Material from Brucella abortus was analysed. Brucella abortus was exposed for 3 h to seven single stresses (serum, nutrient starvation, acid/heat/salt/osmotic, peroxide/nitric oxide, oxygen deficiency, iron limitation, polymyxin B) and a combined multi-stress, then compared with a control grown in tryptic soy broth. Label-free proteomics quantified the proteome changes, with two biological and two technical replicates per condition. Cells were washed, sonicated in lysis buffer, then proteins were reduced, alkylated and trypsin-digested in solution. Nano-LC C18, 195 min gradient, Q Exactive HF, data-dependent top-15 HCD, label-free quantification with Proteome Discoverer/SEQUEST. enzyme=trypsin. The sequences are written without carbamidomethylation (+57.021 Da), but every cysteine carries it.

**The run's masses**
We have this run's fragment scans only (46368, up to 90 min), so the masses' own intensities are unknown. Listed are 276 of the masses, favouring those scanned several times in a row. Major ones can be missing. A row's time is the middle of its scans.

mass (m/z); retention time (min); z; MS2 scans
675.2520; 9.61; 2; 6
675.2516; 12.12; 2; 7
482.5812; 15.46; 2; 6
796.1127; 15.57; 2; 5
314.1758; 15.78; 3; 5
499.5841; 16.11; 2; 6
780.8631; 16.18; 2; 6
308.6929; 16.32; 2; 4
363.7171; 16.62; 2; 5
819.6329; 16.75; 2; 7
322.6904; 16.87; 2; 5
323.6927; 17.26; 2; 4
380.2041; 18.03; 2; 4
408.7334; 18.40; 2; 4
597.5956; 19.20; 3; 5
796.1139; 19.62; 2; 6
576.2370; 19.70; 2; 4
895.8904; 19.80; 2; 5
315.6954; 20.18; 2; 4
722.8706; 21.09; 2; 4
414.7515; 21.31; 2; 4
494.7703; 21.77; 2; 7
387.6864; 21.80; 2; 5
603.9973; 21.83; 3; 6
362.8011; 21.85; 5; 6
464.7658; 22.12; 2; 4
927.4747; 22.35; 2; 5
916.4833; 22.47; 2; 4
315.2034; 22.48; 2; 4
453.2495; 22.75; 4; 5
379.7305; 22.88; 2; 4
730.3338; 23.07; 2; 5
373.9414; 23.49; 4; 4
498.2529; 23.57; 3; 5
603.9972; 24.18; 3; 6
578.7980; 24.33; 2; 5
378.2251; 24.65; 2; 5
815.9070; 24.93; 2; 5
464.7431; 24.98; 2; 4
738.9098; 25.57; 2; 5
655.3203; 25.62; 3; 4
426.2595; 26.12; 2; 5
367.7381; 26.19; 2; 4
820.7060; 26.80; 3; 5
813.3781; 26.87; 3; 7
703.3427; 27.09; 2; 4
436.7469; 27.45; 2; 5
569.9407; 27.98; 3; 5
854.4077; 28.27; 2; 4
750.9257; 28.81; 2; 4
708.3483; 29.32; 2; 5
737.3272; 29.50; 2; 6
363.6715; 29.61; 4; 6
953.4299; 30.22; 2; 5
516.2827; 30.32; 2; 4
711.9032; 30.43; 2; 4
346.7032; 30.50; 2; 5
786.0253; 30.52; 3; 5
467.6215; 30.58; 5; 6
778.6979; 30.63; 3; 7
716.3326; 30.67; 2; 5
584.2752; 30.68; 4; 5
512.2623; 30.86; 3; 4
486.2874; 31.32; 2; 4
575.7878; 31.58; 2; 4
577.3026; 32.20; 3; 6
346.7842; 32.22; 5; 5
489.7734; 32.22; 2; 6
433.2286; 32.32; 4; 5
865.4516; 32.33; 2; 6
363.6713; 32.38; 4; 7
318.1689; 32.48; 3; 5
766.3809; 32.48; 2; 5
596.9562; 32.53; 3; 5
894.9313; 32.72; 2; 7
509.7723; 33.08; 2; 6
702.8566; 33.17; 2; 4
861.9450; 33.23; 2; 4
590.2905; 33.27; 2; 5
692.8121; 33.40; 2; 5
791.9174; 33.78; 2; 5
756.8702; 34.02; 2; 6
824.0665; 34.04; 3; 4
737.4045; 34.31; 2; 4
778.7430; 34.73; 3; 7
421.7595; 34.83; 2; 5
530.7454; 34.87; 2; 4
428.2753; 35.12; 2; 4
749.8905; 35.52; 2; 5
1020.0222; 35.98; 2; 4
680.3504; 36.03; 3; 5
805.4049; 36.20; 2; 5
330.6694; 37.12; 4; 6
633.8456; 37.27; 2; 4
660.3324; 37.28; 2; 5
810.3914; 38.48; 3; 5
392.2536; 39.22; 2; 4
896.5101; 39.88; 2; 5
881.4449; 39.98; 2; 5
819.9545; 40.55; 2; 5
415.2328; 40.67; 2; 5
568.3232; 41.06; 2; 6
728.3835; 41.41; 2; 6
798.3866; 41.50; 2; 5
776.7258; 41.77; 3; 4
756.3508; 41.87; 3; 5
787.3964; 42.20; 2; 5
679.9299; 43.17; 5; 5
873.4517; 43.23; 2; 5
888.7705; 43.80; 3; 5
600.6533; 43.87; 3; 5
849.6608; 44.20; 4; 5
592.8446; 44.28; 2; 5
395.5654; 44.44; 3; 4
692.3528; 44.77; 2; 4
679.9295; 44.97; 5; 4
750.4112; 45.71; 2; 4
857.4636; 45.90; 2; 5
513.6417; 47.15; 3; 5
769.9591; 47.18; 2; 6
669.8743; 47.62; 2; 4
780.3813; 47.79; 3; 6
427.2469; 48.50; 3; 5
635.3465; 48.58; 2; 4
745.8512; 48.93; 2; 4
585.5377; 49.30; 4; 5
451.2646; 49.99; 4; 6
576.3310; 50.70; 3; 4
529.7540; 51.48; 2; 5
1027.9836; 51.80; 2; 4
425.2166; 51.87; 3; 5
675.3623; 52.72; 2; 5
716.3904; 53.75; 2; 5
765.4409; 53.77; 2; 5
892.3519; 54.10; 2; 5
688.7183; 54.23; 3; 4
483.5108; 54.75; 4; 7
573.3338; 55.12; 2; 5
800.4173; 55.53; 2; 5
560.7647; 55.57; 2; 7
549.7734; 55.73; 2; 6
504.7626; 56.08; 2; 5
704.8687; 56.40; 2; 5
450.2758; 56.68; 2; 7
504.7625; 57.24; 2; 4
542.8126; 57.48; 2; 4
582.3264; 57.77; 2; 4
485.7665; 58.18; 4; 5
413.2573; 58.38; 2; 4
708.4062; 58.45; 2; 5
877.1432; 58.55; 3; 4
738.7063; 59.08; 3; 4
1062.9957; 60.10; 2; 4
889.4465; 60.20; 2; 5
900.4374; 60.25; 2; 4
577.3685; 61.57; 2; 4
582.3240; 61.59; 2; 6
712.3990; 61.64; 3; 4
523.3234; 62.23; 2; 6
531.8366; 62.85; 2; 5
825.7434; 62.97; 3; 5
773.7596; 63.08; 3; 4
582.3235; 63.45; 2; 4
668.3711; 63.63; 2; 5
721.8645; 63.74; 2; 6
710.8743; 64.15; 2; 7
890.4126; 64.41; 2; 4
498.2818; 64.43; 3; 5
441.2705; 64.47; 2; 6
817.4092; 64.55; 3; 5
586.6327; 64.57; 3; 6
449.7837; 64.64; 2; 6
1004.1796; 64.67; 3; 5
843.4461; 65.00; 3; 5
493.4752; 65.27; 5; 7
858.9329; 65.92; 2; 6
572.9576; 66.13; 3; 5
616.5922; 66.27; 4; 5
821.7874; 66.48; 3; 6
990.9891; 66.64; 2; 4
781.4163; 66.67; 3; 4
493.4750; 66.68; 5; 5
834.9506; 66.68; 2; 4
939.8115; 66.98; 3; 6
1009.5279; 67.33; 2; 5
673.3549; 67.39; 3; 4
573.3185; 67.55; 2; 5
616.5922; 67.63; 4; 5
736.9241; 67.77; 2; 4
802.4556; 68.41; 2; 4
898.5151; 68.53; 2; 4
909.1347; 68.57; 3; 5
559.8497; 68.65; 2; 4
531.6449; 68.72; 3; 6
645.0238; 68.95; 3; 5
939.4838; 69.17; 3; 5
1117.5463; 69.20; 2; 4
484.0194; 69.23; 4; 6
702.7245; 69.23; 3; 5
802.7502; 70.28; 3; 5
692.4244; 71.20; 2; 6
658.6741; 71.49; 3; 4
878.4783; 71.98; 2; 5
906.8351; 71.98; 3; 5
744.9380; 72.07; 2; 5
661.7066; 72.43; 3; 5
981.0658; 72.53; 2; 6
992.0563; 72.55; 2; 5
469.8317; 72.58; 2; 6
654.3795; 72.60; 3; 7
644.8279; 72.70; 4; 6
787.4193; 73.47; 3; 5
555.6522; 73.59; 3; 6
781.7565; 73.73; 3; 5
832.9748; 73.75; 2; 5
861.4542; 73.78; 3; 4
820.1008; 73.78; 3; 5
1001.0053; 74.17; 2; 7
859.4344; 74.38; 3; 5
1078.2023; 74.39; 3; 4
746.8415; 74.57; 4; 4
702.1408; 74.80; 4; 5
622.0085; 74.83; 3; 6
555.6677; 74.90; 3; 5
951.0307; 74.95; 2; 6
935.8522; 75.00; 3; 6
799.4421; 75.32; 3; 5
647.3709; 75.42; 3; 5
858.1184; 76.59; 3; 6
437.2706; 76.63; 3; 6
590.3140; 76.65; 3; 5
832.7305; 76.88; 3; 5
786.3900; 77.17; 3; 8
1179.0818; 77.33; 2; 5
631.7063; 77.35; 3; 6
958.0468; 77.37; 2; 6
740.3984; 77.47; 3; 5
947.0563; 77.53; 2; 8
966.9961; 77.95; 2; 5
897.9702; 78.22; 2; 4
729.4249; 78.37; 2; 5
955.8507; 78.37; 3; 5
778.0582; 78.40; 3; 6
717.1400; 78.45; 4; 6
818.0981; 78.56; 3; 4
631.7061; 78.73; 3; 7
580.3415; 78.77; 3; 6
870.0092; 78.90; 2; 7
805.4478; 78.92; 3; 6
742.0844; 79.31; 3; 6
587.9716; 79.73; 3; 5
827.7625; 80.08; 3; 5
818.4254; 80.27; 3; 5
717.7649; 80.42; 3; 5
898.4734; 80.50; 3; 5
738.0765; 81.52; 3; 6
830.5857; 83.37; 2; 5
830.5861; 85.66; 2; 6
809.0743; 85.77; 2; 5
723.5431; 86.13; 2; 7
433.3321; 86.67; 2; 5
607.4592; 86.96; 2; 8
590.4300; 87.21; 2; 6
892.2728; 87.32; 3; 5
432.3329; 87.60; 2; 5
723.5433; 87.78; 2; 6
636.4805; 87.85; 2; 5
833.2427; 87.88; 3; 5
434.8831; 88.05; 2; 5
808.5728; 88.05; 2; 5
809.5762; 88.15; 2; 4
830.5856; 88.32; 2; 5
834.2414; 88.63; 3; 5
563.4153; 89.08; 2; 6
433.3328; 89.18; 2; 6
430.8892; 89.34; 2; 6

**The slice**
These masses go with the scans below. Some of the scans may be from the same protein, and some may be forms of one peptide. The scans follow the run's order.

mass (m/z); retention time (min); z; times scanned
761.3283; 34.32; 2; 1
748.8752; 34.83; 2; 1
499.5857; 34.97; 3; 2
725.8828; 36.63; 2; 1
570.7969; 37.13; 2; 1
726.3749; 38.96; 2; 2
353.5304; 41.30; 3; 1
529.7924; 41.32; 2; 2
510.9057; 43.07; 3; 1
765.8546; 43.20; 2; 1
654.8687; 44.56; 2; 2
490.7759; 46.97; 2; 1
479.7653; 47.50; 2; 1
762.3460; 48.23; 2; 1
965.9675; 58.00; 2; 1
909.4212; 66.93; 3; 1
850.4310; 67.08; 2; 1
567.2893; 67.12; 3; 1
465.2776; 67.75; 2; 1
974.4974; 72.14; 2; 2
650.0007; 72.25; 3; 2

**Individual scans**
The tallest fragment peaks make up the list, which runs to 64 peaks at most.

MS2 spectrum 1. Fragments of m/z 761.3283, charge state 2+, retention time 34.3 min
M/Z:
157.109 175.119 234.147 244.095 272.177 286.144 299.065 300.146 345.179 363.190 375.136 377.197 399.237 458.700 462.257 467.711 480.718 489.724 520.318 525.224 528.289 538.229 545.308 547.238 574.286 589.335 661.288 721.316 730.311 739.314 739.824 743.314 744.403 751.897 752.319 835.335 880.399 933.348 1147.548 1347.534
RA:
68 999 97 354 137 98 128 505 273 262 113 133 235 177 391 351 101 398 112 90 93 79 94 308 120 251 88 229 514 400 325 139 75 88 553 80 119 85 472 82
Hits: no confident match

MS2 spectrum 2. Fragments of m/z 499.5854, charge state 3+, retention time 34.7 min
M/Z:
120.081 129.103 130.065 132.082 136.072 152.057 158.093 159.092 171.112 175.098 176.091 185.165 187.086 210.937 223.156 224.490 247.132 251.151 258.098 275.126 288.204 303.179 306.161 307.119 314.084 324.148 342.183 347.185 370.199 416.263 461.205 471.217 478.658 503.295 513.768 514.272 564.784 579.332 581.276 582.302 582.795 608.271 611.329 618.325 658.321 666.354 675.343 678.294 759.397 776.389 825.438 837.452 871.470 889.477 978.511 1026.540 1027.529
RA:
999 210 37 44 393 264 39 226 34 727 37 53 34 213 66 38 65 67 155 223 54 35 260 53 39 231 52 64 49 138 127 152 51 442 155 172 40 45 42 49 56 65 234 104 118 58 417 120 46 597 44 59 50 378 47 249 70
Hits: {"FWHHLTGDSQLR": 0.99}
Source protein: L-fuconate dehydratase (BruAb1_0240, Q57FD7)
Annotated peaks:
y(2): 288.204
y(3): 416.263
y(4): 503.295
y(5): 618.325
y(6): 675.343
y(7): 776.389
y(8): 889.477
y(9): 1026.540
y(9)^2: 513.768
y(10)^2: 582.302
b(3): 471.217
b(4): 608.271
y(1)-17: 158.093
y(6)-17: 658.321
y(8)-18: 871.470
a(2): 306.161
internal-HL-28: 223.156
internal-HH-28: 247.132
internal-HL: 251.151
internal-HH: 275.126
internal-WH: 324.148
internal-WHH: 461.205
imm F: 120.081
imm W: 159.092
y(9)^2 isotope: 514.272

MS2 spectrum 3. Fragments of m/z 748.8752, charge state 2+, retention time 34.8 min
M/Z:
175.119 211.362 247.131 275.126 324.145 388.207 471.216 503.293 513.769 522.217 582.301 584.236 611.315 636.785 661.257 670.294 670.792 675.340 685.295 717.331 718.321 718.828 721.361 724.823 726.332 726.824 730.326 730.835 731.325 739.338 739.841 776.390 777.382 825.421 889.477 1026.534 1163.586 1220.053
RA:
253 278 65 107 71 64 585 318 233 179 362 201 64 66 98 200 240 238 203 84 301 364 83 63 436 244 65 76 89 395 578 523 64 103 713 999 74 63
Same neutral mass as scan 2, at another charge and at about the same time. The peaks in common include that scan's b(3), y(4), y(6), y(7), y(8), y(9), y(9)^2 and y(10)^2.
Hits: {"FWHHLTGDSQLR": 0.99}
Source protein: L-fuconate dehydratase (BruAb1_0240, Q57FD7)
Annotated peaks:
y(1): 175.119
y(4): 503.293
y(6): 675.340
y(7): 776.390
y(8): 889.477
y(9): 1026.534
y(9)^2: 513.769
y(10): 1163.586
y(10)^2: 582.301
b(3): 471.216
b(5): 721.361
internal-HH-28: 247.131
internal-HH: 275.126
internal-WH: 324.145
internal-HHL: 388.207

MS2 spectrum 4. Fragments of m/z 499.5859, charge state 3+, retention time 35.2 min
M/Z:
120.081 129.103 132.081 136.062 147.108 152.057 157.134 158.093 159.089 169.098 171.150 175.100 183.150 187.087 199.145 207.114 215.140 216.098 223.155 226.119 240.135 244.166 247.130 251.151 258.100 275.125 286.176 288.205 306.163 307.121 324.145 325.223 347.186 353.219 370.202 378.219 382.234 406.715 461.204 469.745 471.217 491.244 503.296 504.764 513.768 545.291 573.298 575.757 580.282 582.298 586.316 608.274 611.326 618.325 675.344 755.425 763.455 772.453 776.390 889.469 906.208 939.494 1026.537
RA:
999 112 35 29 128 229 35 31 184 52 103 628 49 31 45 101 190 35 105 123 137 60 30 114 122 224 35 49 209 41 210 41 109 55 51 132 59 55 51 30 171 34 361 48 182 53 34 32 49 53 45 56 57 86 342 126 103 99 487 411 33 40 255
Same neutral mass as scan 3, at another charge and at about the same time. Shared peaks include scan 3's b(3), y(4), y(6), y(7), y(8), y(9), y(9)^2 and y(10)^2.
Hits: {"FWHHLTGDSQLR": 0.99}
Source protein: L-fuconate dehydratase (BruAb1_0240, Q57FD7)
Annotated peaks:
y(2): 288.205
y(4): 503.296
y(5): 618.325
y(6): 675.344
y(7): 776.390
y(8): 889.469
y(9): 1026.537
y(9)^2: 513.768
y(10)^2: 582.298
b(3): 471.217
b(4): 608.274
y(1)-17: 158.093
y(9)-18^2: 504.764
y(10)-18^2: 573.298
a(2): 306.163
a(4): 580.282
internal-LT: 215.140
internal-SQ: 216.098
internal-HL-28: 223.155
internal-HH-28: 247.130
internal-HL: 251.151
internal-HH: 275.125
internal-WH: 324.145
internal-WHH: 461.204
imm F: 120.081
imm W: 159.089

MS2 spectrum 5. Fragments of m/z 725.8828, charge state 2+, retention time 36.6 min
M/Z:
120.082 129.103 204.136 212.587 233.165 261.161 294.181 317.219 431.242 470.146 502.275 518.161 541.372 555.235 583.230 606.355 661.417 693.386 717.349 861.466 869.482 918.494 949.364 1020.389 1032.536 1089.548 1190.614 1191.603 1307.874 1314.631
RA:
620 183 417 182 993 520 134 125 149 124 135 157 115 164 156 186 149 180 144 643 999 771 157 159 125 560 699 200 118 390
Hits: {"IFTGNGPASSTTLGK": 0.99}
Source protein: SyrB family protein, hypothetical (BruAb2_0138, Q579V0)
Annotated peaks:
y(2): 204.136
y(3): 317.219
y(6): 606.355
y(7): 693.386
y(9): 861.466
y(9)^2: 431.242
y(10): 918.494
y(11): 1032.536
y(12): 1089.548
y(13): 1190.614
b(2): 261.161
y(1)-18: 129.103
a(2): 233.165
imm F: 120.082

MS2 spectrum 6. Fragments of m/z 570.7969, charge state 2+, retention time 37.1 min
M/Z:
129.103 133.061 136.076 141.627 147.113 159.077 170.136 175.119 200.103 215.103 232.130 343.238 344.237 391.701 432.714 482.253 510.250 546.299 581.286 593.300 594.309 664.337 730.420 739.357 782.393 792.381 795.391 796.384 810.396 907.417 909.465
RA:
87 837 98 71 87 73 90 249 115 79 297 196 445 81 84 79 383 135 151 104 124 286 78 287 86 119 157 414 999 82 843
Hits: {"GAMHLATGAVVN": 0.99}
Source protein: L-fuconate dehydratase (BruAb1_0240, Q57FD7)
Annotated peaks:
y(1): 133.061
y(2): 232.130
b(5): 510.250
b(6): 581.286
b(8): 739.357
b(9): 810.396
b(10): 909.465
y(2)-17: 215.103
b(9)-18: 792.381
a(5): 482.253
internal-TG: 159.077

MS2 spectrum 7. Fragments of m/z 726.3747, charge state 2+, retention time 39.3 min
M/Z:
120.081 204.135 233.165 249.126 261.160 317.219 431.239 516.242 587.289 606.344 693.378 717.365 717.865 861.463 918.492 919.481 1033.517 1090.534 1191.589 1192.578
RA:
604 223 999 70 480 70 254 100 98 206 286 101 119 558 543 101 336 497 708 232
Compared with scan 5, this peptide measures about 0.98 Da heavier. The peaks in common include scan 5's b(2), y(2), y(3), y(6), y(7), y(9), y(9)^2 and y(10). Shifted by that mass: scan 5's y(11) to 1033.517, y(12) to 1090.534, y(13) to 1191.589.
Hits: {"IFTGN[+0.9840]GPASSTTLGK": 0.99}
Source protein: SyrB family protein, hypothetical (BruAb2_0138, Q579V0)
Annotated peaks:
y(2): 204.135
y(3): 317.219
y(6): 606.344
y(7): 693.378
y(9): 861.463
y(9)^2: 431.239
y(10): 918.492
y(11): 1033.517
y(12): 1090.534
y(13): 1191.589
b(2): 261.160
y(13)-18^2: 587.289
b(5)-18: 516.242
a(2): 233.165
precursor-18^2: 717.365
precursor-17^2: 717.865
internal-FT: 249.126
imm F: 120.081

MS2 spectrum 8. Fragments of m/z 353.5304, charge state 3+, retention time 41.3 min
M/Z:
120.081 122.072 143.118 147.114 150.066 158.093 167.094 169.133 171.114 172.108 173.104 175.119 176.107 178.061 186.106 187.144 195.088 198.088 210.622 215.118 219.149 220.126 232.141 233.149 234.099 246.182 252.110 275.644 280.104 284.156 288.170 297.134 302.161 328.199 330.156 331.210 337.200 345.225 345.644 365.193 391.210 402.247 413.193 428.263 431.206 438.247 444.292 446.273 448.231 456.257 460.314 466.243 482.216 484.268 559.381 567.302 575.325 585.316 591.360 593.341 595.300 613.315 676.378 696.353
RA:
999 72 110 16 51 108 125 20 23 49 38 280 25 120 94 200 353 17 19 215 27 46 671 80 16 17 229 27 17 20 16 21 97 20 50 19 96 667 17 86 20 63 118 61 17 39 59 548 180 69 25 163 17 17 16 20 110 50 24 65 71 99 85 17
Hits: {"GHGLTFTIGR": 0.99}
Source protein: L-fuconate dehydratase (BruAb1_0240, Q57FD7)
Annotated peaks:
y(1): 175.119
y(2): 232.141
y(3): 345.225
y(4): 446.273
y(5): 593.341
b(2): 195.088
b(3): 252.110
b(4): 365.193
b(5): 466.243
b(6): 613.315
y(1)-17: 158.093
y(3)-17: 328.199
y(4)-18: 428.263
y(5)-18^2: 288.170
y(6)-18: 676.378
b(3)-18: 234.099
b(5)-18: 448.231
b(6)-18: 595.300
b(7)-18: 696.353
a(2): 167.094
a(4): 337.200
a(5): 438.247
a(6): 585.316
internal-GL-28: 143.118
internal-GL: 171.114
imm F: 120.081

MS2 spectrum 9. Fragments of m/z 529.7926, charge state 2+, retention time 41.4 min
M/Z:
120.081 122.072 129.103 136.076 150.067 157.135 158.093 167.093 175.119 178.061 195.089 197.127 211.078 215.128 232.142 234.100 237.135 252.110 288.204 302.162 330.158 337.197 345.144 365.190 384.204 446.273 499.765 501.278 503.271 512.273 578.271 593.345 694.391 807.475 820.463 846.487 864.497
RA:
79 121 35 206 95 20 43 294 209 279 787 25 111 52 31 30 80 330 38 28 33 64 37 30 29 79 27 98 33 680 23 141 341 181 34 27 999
The same neutral mass as scan 8, in a different charge state and at about the same time. Shared peaks include scan 8's b(2), b(3), b(4), y(1), y(2), y(4) and y(5).
Hits: {"GHGLTFTIGR": 0.99}
Source protein: L-fuconate dehydratase (BruAb1_0240, Q57FD7)
Annotated peaks:
y(1): 175.119
y(2): 232.142
y(4): 446.273
y(5): 593.345
y(6): 694.391
y(7): 807.475
y(8): 864.497
y(9)^2: 501.278
b(2): 195.089
b(3): 252.110
b(4): 365.190
y(1)-17: 158.093
y(8)-18: 846.487
b(3)-18: 234.100
a(2): 167.093
a(4): 337.197
imm F: 120.081

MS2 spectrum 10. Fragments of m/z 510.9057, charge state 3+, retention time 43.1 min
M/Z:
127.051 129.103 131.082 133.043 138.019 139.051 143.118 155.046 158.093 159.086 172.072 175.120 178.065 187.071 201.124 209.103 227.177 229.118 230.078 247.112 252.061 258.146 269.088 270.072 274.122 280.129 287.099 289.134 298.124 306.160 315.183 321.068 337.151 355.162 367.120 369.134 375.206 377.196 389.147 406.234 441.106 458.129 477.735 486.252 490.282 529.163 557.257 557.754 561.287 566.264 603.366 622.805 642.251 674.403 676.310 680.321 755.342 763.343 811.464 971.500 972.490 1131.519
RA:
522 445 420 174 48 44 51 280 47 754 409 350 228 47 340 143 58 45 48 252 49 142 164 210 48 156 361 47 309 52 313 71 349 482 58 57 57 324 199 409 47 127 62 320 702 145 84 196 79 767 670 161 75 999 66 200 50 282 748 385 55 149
Hits: {"GNDICCHAILAMR": 0.99}
Source protein: L-fuconate dehydratase (BruAb1_0240, Q57FD7)
Annotated peaks:
y(1): 175.120
y(2): 306.160
y(3): 377.196
y(4): 490.282
y(5): 603.366
y(6): 674.403
y(7): 811.464
y(7)^2: 406.234
y(8): 971.500
y(8)^2: 486.252
y(9): 1131.519
y(9)^2: 566.264
y(10)^2: 622.805
y(11)^2: 680.321
b(2): 172.072
b(3): 287.099
y(1)-17: 158.093
y(2)-17: 289.134
y(8)-17^2: 477.735
y(9)-17^2: 557.754
b(2)-17: 155.046
b(3)-18: 269.088
b(3)-17: 270.072
internal-DI-28: 201.124
internal-HA: 209.103
internal-IL: 227.177
internal-DI: 229.118
internal-ND: 230.078
internal-IC: 274.122
internal-CC: 321.068
internal-CHA: 369.134
internal-DIC: 389.147
internal-CCH: 458.129
internal-CCHA: 529.163
imm C(cam): 133.043

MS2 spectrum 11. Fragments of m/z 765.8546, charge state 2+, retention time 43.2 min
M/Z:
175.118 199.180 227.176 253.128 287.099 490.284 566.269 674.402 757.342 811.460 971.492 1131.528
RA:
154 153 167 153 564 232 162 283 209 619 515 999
Same neutral mass as scan 10, at another charge and at about the same time. Recurring here: that scan's b(3), y(1), y(4), y(6), y(7), y(8), y(9) and y(9)^2.
Hits: {"GNDICCHAILAMR": 0.99}
Source protein: L-fuconate dehydratase (BruAb1_0240, Q57FD7)
Annotated peaks:
y(1): 175.118
y(4): 490.284
y(6): 674.402
y(7): 811.460
y(8): 971.492
y(9): 1131.528
y(9)^2: 566.269
b(3): 287.099
precursor-17^2: 757.342
internal-IL-28: 199.180
internal-IL: 227.176

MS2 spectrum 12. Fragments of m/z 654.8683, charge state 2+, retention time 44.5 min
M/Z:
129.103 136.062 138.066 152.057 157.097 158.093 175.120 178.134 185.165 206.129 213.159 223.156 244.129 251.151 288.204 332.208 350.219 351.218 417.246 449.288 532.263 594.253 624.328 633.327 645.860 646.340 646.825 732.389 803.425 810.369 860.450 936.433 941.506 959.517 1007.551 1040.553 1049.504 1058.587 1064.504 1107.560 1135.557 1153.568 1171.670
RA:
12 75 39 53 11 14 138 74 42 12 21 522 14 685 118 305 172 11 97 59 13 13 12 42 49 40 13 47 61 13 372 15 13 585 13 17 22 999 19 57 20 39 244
Hits: {"HLVVGASLDEIR": 0.99}
Source protein: L-fuconate dehydratase (BruAb1_0240, Q57FD7)
Annotated peaks:
y(1): 175.120
y(2): 288.204
y(3): 417.246
y(6): 732.389
y(7): 803.425
y(8): 860.450
y(9): 959.517
y(10): 1058.587
y(11): 1171.670
b(2): 251.151
b(3): 350.219
b(4): 449.288
y(1)-17: 158.093
y(9)-18: 941.506
b(3)-18: 332.208
a(2): 223.156
precursor-18^2: 645.860
internal-VG-28: 129.103
internal-VG: 157.097
internal-LV-28: 185.165
internal-LV: 213.159

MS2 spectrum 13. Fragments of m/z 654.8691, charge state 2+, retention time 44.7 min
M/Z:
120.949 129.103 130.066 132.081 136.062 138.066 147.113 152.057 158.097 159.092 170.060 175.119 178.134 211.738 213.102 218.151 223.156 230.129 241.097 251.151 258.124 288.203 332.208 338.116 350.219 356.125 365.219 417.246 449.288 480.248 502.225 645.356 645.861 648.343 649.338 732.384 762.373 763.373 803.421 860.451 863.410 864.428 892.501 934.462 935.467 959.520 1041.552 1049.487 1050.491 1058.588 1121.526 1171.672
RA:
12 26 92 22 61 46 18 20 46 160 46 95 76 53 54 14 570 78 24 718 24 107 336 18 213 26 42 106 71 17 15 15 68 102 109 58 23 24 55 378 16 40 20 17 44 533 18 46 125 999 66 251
The same precursor as scan 12 and at about the same time. Shared peaks include scan 12's y(2), y(3), y(6), y(7), y(8), y(9), y(10) and y(11).
Hits: {"HLVVGASLDEIR": 0.99}
Source protein: L-fuconate dehydratase (BruAb1_0240, Q57FD7)
Annotated peaks:
y(1): 175.119
y(2): 288.203
y(3): 417.246
y(5): 645.356
y(6): 732.384
y(7): 803.421
y(8): 860.451
y(9): 959.520
y(10): 1058.588
y(11): 1171.672
b(2): 251.151
b(3): 350.219
b(4): 449.288
b(9): 892.501
y(10)-17: 1041.552
b(3)-18: 332.208
a(2): 223.156
precursor-18^2: 645.861
Apparently also in the isolation window: WADATNPADFAK (2+, m/z 653.81): y(1) 147.113, y(2) 218.151, b(2) 258.124, y(3) 365.219, y(4) 480.248, y(9) 934.462, y(10) 1049.487

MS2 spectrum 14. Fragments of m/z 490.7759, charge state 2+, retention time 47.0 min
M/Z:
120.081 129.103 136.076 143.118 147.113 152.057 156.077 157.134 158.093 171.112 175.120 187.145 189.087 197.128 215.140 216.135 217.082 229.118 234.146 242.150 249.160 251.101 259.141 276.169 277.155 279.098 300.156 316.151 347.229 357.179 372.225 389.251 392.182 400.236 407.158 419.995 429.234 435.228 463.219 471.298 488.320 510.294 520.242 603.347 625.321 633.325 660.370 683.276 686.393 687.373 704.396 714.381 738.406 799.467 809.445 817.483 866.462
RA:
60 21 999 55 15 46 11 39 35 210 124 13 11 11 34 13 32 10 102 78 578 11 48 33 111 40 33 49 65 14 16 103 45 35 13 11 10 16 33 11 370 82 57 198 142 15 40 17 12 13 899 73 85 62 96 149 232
Hits: {"YLTDVLTR": 0.99}
Source protein: L-fuconate dehydratase (BruAb1_0240, Q57FD7)
Annotated peaks:
y(1): 175.120
y(2): 276.169
y(3): 389.251
y(4): 488.320
y(5): 603.347
y(6): 704.396
y(7): 817.483
b(2): 277.155
y(1)-17: 158.093
y(3)-17: 372.225
y(4)-17: 471.298
y(7)-18: 799.467
y(7)-18^2: 400.236
b(6)-18: 687.373
a(2): 249.160
internal-LT-28: 187.145
internal-TD-28: 189.087
internal-LT-18: 197.128
internal-LT: 215.140
internal-TD: 217.082
internal-TDV: 316.151
internal-LTDV: 429.234
imm Y: 136.076

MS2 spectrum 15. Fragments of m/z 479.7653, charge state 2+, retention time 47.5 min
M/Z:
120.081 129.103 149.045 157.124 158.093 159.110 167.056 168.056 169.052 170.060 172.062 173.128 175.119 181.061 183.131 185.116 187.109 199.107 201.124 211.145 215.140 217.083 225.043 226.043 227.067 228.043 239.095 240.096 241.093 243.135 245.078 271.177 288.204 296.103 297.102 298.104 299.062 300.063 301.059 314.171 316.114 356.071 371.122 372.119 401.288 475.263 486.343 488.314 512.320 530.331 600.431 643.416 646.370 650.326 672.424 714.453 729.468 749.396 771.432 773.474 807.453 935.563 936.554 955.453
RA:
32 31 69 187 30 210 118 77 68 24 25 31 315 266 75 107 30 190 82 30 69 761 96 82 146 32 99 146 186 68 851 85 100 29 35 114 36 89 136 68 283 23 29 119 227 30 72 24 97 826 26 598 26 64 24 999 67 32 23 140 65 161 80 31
Hits: {"DEAIEILR": 0.99}
Source protein: L-fuconate dehydratase (BruAb1_0240, Q57FD7)
Annotated peaks:
y(1): 175.119
y(2): 288.204
y(3): 401.288
y(4): 530.331
y(5): 643.416
y(6): 714.453
b(2): 245.078
b(3): 316.114
y(1)-17: 158.093
y(2)-17: 271.177
y(4)-18: 512.320
b(2)-18: 227.067
b(3)-18: 298.104
a(2): 217.083
internal-IE-28: 215.140
internal-IE: 243.135
internal-EAI: 314.171

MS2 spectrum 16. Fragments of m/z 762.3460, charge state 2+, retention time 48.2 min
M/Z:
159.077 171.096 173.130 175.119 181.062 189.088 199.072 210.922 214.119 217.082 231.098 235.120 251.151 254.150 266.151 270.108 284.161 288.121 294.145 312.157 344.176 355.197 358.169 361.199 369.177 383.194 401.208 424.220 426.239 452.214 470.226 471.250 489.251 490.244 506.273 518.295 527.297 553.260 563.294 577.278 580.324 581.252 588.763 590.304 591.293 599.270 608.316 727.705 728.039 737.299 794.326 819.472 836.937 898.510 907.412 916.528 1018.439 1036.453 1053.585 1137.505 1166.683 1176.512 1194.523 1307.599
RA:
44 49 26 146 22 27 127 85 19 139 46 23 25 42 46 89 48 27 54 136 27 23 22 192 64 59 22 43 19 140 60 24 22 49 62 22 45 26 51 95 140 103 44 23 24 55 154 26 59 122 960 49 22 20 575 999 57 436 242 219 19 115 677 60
Hits: {"ESIGTEIGCSEWR": 0.99}
Source protein: Hypothetical nodulation protein N (BruAb2_0265, Q579I4)
Annotated peaks:
y(1): 175.119
y(2): 361.199
y(3): 490.244
y(4): 577.278
y(5): 737.299
y(6): 794.326
y(7): 907.412
y(8): 1036.453
y(9): 1137.505
y(10): 1194.523
y(11): 1307.599
b(2): 217.082
y(2)-17: 344.176
y(8)-18: 1018.439
y(10)-18: 1176.512
y(10)-18^2: 588.763
b(2)-18: 199.072
b(3)-18: 312.157
b(4)-18: 369.177
b(5)-18: 470.226
b(6)-18: 599.270
a(2): 189.088
internal-GT: 159.077
internal-TE: 231.098
internal-GTE-18: 270.108
internal-GTE: 288.121
Apparently also in the isolation window: GSVNLHPSLLPAYR (2+, m/z 762.42): y(4) 506.273, b(6) 608.316, y(7) 819.472, y(8) 916.528, y(9) 1053.585

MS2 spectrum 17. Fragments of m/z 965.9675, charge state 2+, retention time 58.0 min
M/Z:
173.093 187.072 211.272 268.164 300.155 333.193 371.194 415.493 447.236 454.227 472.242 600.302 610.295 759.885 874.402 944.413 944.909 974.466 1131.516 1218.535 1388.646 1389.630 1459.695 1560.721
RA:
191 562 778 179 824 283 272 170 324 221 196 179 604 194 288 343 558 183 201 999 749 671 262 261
Hits: {"DALATAGISEQTYYNWK": 0.99}
Source protein: SyrB family protein, hypothetical (BruAb2_0138, Q579V0)
Annotated peaks:
y(2): 333.193
y(3): 447.236
y(4): 610.295
y(6): 874.402
y(8): 1131.516
y(9): 1218.535
y(11): 1388.646
y(12): 1459.695
y(13): 1560.721
b(2): 187.072
b(3): 300.155
b(4): 371.194
b(5): 472.242
b(7): 600.302
b(5)-18: 454.227
internal-AT: 173.093

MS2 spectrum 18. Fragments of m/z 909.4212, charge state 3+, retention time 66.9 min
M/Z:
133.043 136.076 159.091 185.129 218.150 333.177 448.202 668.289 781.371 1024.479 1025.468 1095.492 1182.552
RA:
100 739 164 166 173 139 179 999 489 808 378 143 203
Hits: {"IATLEAEGYACYTTSAGWLGYDDAK": 0.90}
Source protein: L-fuconate dehydratase (BruAb1_0240, Q57FD7)
Annotated peaks:
y(2): 218.150
y(3): 333.177
y(4): 448.202
y(6): 668.289
y(7): 781.371
y(9): 1024.479
y(10): 1095.492
y(11): 1182.552
b(2): 185.129
imm C(cam): 133.043
imm Y: 136.076
imm W: 159.091

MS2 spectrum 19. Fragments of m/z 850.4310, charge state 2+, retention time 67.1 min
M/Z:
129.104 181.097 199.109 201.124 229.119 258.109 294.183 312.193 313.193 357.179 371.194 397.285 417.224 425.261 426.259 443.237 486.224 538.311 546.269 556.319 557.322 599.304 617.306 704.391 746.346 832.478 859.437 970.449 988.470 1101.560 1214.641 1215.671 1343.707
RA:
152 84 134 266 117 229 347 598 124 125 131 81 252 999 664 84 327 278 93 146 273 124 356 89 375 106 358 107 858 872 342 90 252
Hits: {"DLQELIELEAENQR": 0.99}
Source protein: SyrB family protein, hypothetical (BruAb2_0138, Q579V0)
Annotated peaks:
y(3): 417.224
y(4): 546.269
y(5): 617.306
y(6): 746.346
y(7): 859.437
y(8): 988.470
y(9): 1101.560
y(10): 1214.641
y(11): 1343.707
b(2): 229.119
b(3): 357.179
b(4): 486.224
b(5): 599.304
y(8)-18: 970.449
a(2): 201.124
internal-QE: 258.109
internal-LQE: 371.194

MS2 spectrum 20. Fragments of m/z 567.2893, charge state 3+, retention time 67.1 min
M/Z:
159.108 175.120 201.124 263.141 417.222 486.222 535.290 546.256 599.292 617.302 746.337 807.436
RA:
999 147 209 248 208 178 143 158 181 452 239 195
The same neutral mass as scan 19, in a different charge state and at about the same time. Shared peaks include scan 19's b(4), b(5), y(3), y(4), y(5) and y(6).
Hits: {"DLQELIELEAENQR": 0.99}
Source protein: SyrB family protein, hypothetical (BruAb2_0138, Q579V0)
Annotated peaks:
y(1): 175.120
y(3): 417.222
y(4): 546.256
y(5): 617.302
y(6): 746.337
b(4): 486.222
b(5): 599.292
a(2): 201.124

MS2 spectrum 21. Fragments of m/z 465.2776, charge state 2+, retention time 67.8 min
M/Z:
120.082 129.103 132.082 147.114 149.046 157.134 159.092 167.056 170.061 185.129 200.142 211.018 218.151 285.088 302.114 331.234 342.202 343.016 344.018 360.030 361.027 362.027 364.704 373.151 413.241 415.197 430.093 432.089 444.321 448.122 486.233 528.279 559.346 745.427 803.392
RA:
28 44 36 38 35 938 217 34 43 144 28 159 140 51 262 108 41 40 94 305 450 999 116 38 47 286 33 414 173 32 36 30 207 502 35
Hits: {"AIWDLLAK": 0.99}
Source protein: L-fuconate dehydratase (BruAb1_0240, Q57FD7)
Annotated peaks:
y(1): 147.114
y(2): 218.151
y(3): 331.234
y(4): 444.321
y(5): 559.346
y(6): 745.427
b(2): 185.129
b(4): 486.233
y(1)-18: 129.103
y(2)-18: 200.142
y(6)-17^2: 364.704
a(2): 157.134
internal-WD: 302.114
internal-DLL: 342.202
internal-DLLA: 413.241
internal-IWD: 415.197
imm W: 159.092

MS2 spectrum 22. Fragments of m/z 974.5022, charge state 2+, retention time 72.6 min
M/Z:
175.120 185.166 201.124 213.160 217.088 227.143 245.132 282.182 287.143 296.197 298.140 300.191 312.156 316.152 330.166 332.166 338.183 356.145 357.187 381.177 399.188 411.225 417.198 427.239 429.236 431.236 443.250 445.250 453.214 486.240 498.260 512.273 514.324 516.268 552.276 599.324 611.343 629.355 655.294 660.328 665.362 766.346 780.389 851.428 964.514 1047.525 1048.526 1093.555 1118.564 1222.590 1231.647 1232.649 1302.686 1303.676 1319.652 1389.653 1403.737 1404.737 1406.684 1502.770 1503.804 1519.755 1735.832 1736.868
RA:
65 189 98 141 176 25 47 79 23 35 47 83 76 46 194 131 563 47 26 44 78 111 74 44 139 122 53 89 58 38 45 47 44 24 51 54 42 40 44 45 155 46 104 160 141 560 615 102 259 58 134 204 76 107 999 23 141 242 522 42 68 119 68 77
Hits: {"LVSELSPEEIADIVDYR": 0.99}
Source protein: L-fuconate dehydratase (BruAb1_0240, Q57FD7)
Annotated peaks:
y(1): 175.120
y(2): 338.183
y(3): 453.214
y(4): 552.276
y(5): 665.362
y(6): 780.389
y(7): 851.428
y(8): 964.514
y(9): 1093.555
y(10): 1222.590
y(11): 1319.652
y(11)^2: 660.328
y(12): 1406.684
y(13): 1519.755
y(15): 1735.832
b(2): 213.160
b(3): 300.191
b(4): 429.236
b(6): 629.355
y(12)-17: 1389.653
b(3)-18: 282.182
b(4)-18: 411.225
b(6)-18: 611.343
a(2): 185.166
internal-VSE-18: 298.140
internal-SEL-18: 312.156
internal-VSE: 316.152
internal-SEL: 330.166
internal-PEE: 356.145
internal-SELS: 417.198
internal-PEEIAD: 655.294
Apparently also in the isolation window: SLMLVTALAPAIGYDNAAR (2+, m/z 974.03): b(2) 201.124, b(3) 332.166, y(4) 431.236, b(4) 445.250, y(7) 766.346, y(10) 1047.525, y(11) 1118.564, y(12) 1231.647, y(13) 1302.686, y(14) 1403.737

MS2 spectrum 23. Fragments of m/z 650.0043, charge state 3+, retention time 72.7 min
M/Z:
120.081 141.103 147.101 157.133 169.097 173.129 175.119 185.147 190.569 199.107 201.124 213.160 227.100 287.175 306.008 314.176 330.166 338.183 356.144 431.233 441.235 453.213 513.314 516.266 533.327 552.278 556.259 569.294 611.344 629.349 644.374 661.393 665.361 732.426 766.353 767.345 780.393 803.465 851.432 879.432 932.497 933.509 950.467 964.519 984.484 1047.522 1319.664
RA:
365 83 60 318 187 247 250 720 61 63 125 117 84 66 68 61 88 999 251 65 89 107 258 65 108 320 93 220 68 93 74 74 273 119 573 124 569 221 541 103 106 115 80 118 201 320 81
Same neutral mass as scan 22, in a different charge state and at about the same time. The peaks in common include that scan's y(2), y(3), y(4), y(5), y(6), y(7), y(8) and y(11).
Hits: {"LVSELSPEEIADIVDYR": 0.99}
Source protein: L-fuconate dehydratase (BruAb1_0240, Q57FD7)
Annotated peaks:
y(1): 175.119
y(2): 338.183
y(3): 453.213
y(4): 552.278
y(5): 665.361
y(6): 780.393
y(7): 851.432
y(8): 964.519
y(11): 1319.664
b(2): 213.160
b(6): 629.349
b(9): 984.484
b(6)-18: 611.344
internal-SEL: 330.166
internal-PEE: 356.144
Apparently also in the isolation window: SLMLVTALAPAIGYDNAAR (3+, m/z 649.68): b(2) 201.124, y(7) 766.353, y(8) 879.432, y(9) 950.467, y(10) 1047.522

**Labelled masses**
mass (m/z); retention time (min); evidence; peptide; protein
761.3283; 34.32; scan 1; no label; -
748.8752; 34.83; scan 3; FWHHLTGDSQLR; L-fuconate dehydratase (Q57FD7)
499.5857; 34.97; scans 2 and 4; FWHHLTGDSQLR; L-fuconate dehydratase (Q57FD7)
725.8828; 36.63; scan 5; IFTGNGPASSTTLGK; SyrB family protein, hypothetical (Q579V0)
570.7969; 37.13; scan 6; GAMHLATGAVVN; L-fuconate dehydratase (Q57FD7)
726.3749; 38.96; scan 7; IFTGN[+0.9840]GPASSTTLGK; SyrB family protein, hypothetical (Q579V0)
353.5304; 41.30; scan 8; GHGLTFTIGR; L-fuconate dehydratase (Q57FD7)
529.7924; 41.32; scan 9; GHGLTFTIGR; L-fuconate dehydratase (Q57FD7)
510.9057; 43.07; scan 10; GNDICCHAILAMR; L-fuconate dehydratase (Q57FD7)
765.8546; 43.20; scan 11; GNDICCHAILAMR; L-fuconate dehydratase (Q57FD7)
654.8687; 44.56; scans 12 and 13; HLVVGASLDEIR; L-fuconate dehydratase (Q57FD7)
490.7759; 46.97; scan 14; YLTDVLTR; L-fuconate dehydratase (Q57FD7)
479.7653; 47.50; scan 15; DEAIEILR; L-fuconate dehydratase (Q57FD7)
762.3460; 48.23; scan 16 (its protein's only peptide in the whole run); ESIGTEIGCSEWR; Hypothetical nodulation protein N (Q579I4) (rests on one peptide)
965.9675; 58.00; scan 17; DALATAGISEQTYYNWK; SyrB family protein, hypothetical (Q579V0)
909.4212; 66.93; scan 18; IATLEAEGYACYTTSAGWLGYDDAK; L-fuconate dehydratase (Q57FD7)
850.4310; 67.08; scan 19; DLQELIELEAENQR; SyrB family protein, hypothetical (Q579V0)
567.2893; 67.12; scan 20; DLQELIELEAENQR; SyrB family protein, hypothetical (Q579V0)
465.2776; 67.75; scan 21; AIWDLLAK; L-fuconate dehydratase (Q57FD7)
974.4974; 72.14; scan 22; LVSELSPEEIADIVDYR; L-fuconate dehydratase (Q57FD7)
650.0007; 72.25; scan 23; LVSELSPEEIADIVDYR; L-fuconate dehydratase (Q57FD7)

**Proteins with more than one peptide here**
- Scans 2, 3, 4, 6, 8, 9, 10, 11, 12, 13, 14, 15, 18, 21, 22 and 23: 10 peptides of L-fuconate dehydratase (BruAb1_0240, Q57FD7). These scans cover residues 48-82, 88-99, 106-125, 134-166 and 176-200 of its 425 residues.
- Scans 5, 7, 17, 19 and 20: 3 peptides of SyrB family protein, hypothetical (BruAb2_0138, Q579V0). These scans cover residues 76-92 and 94-122 of its 145 residues.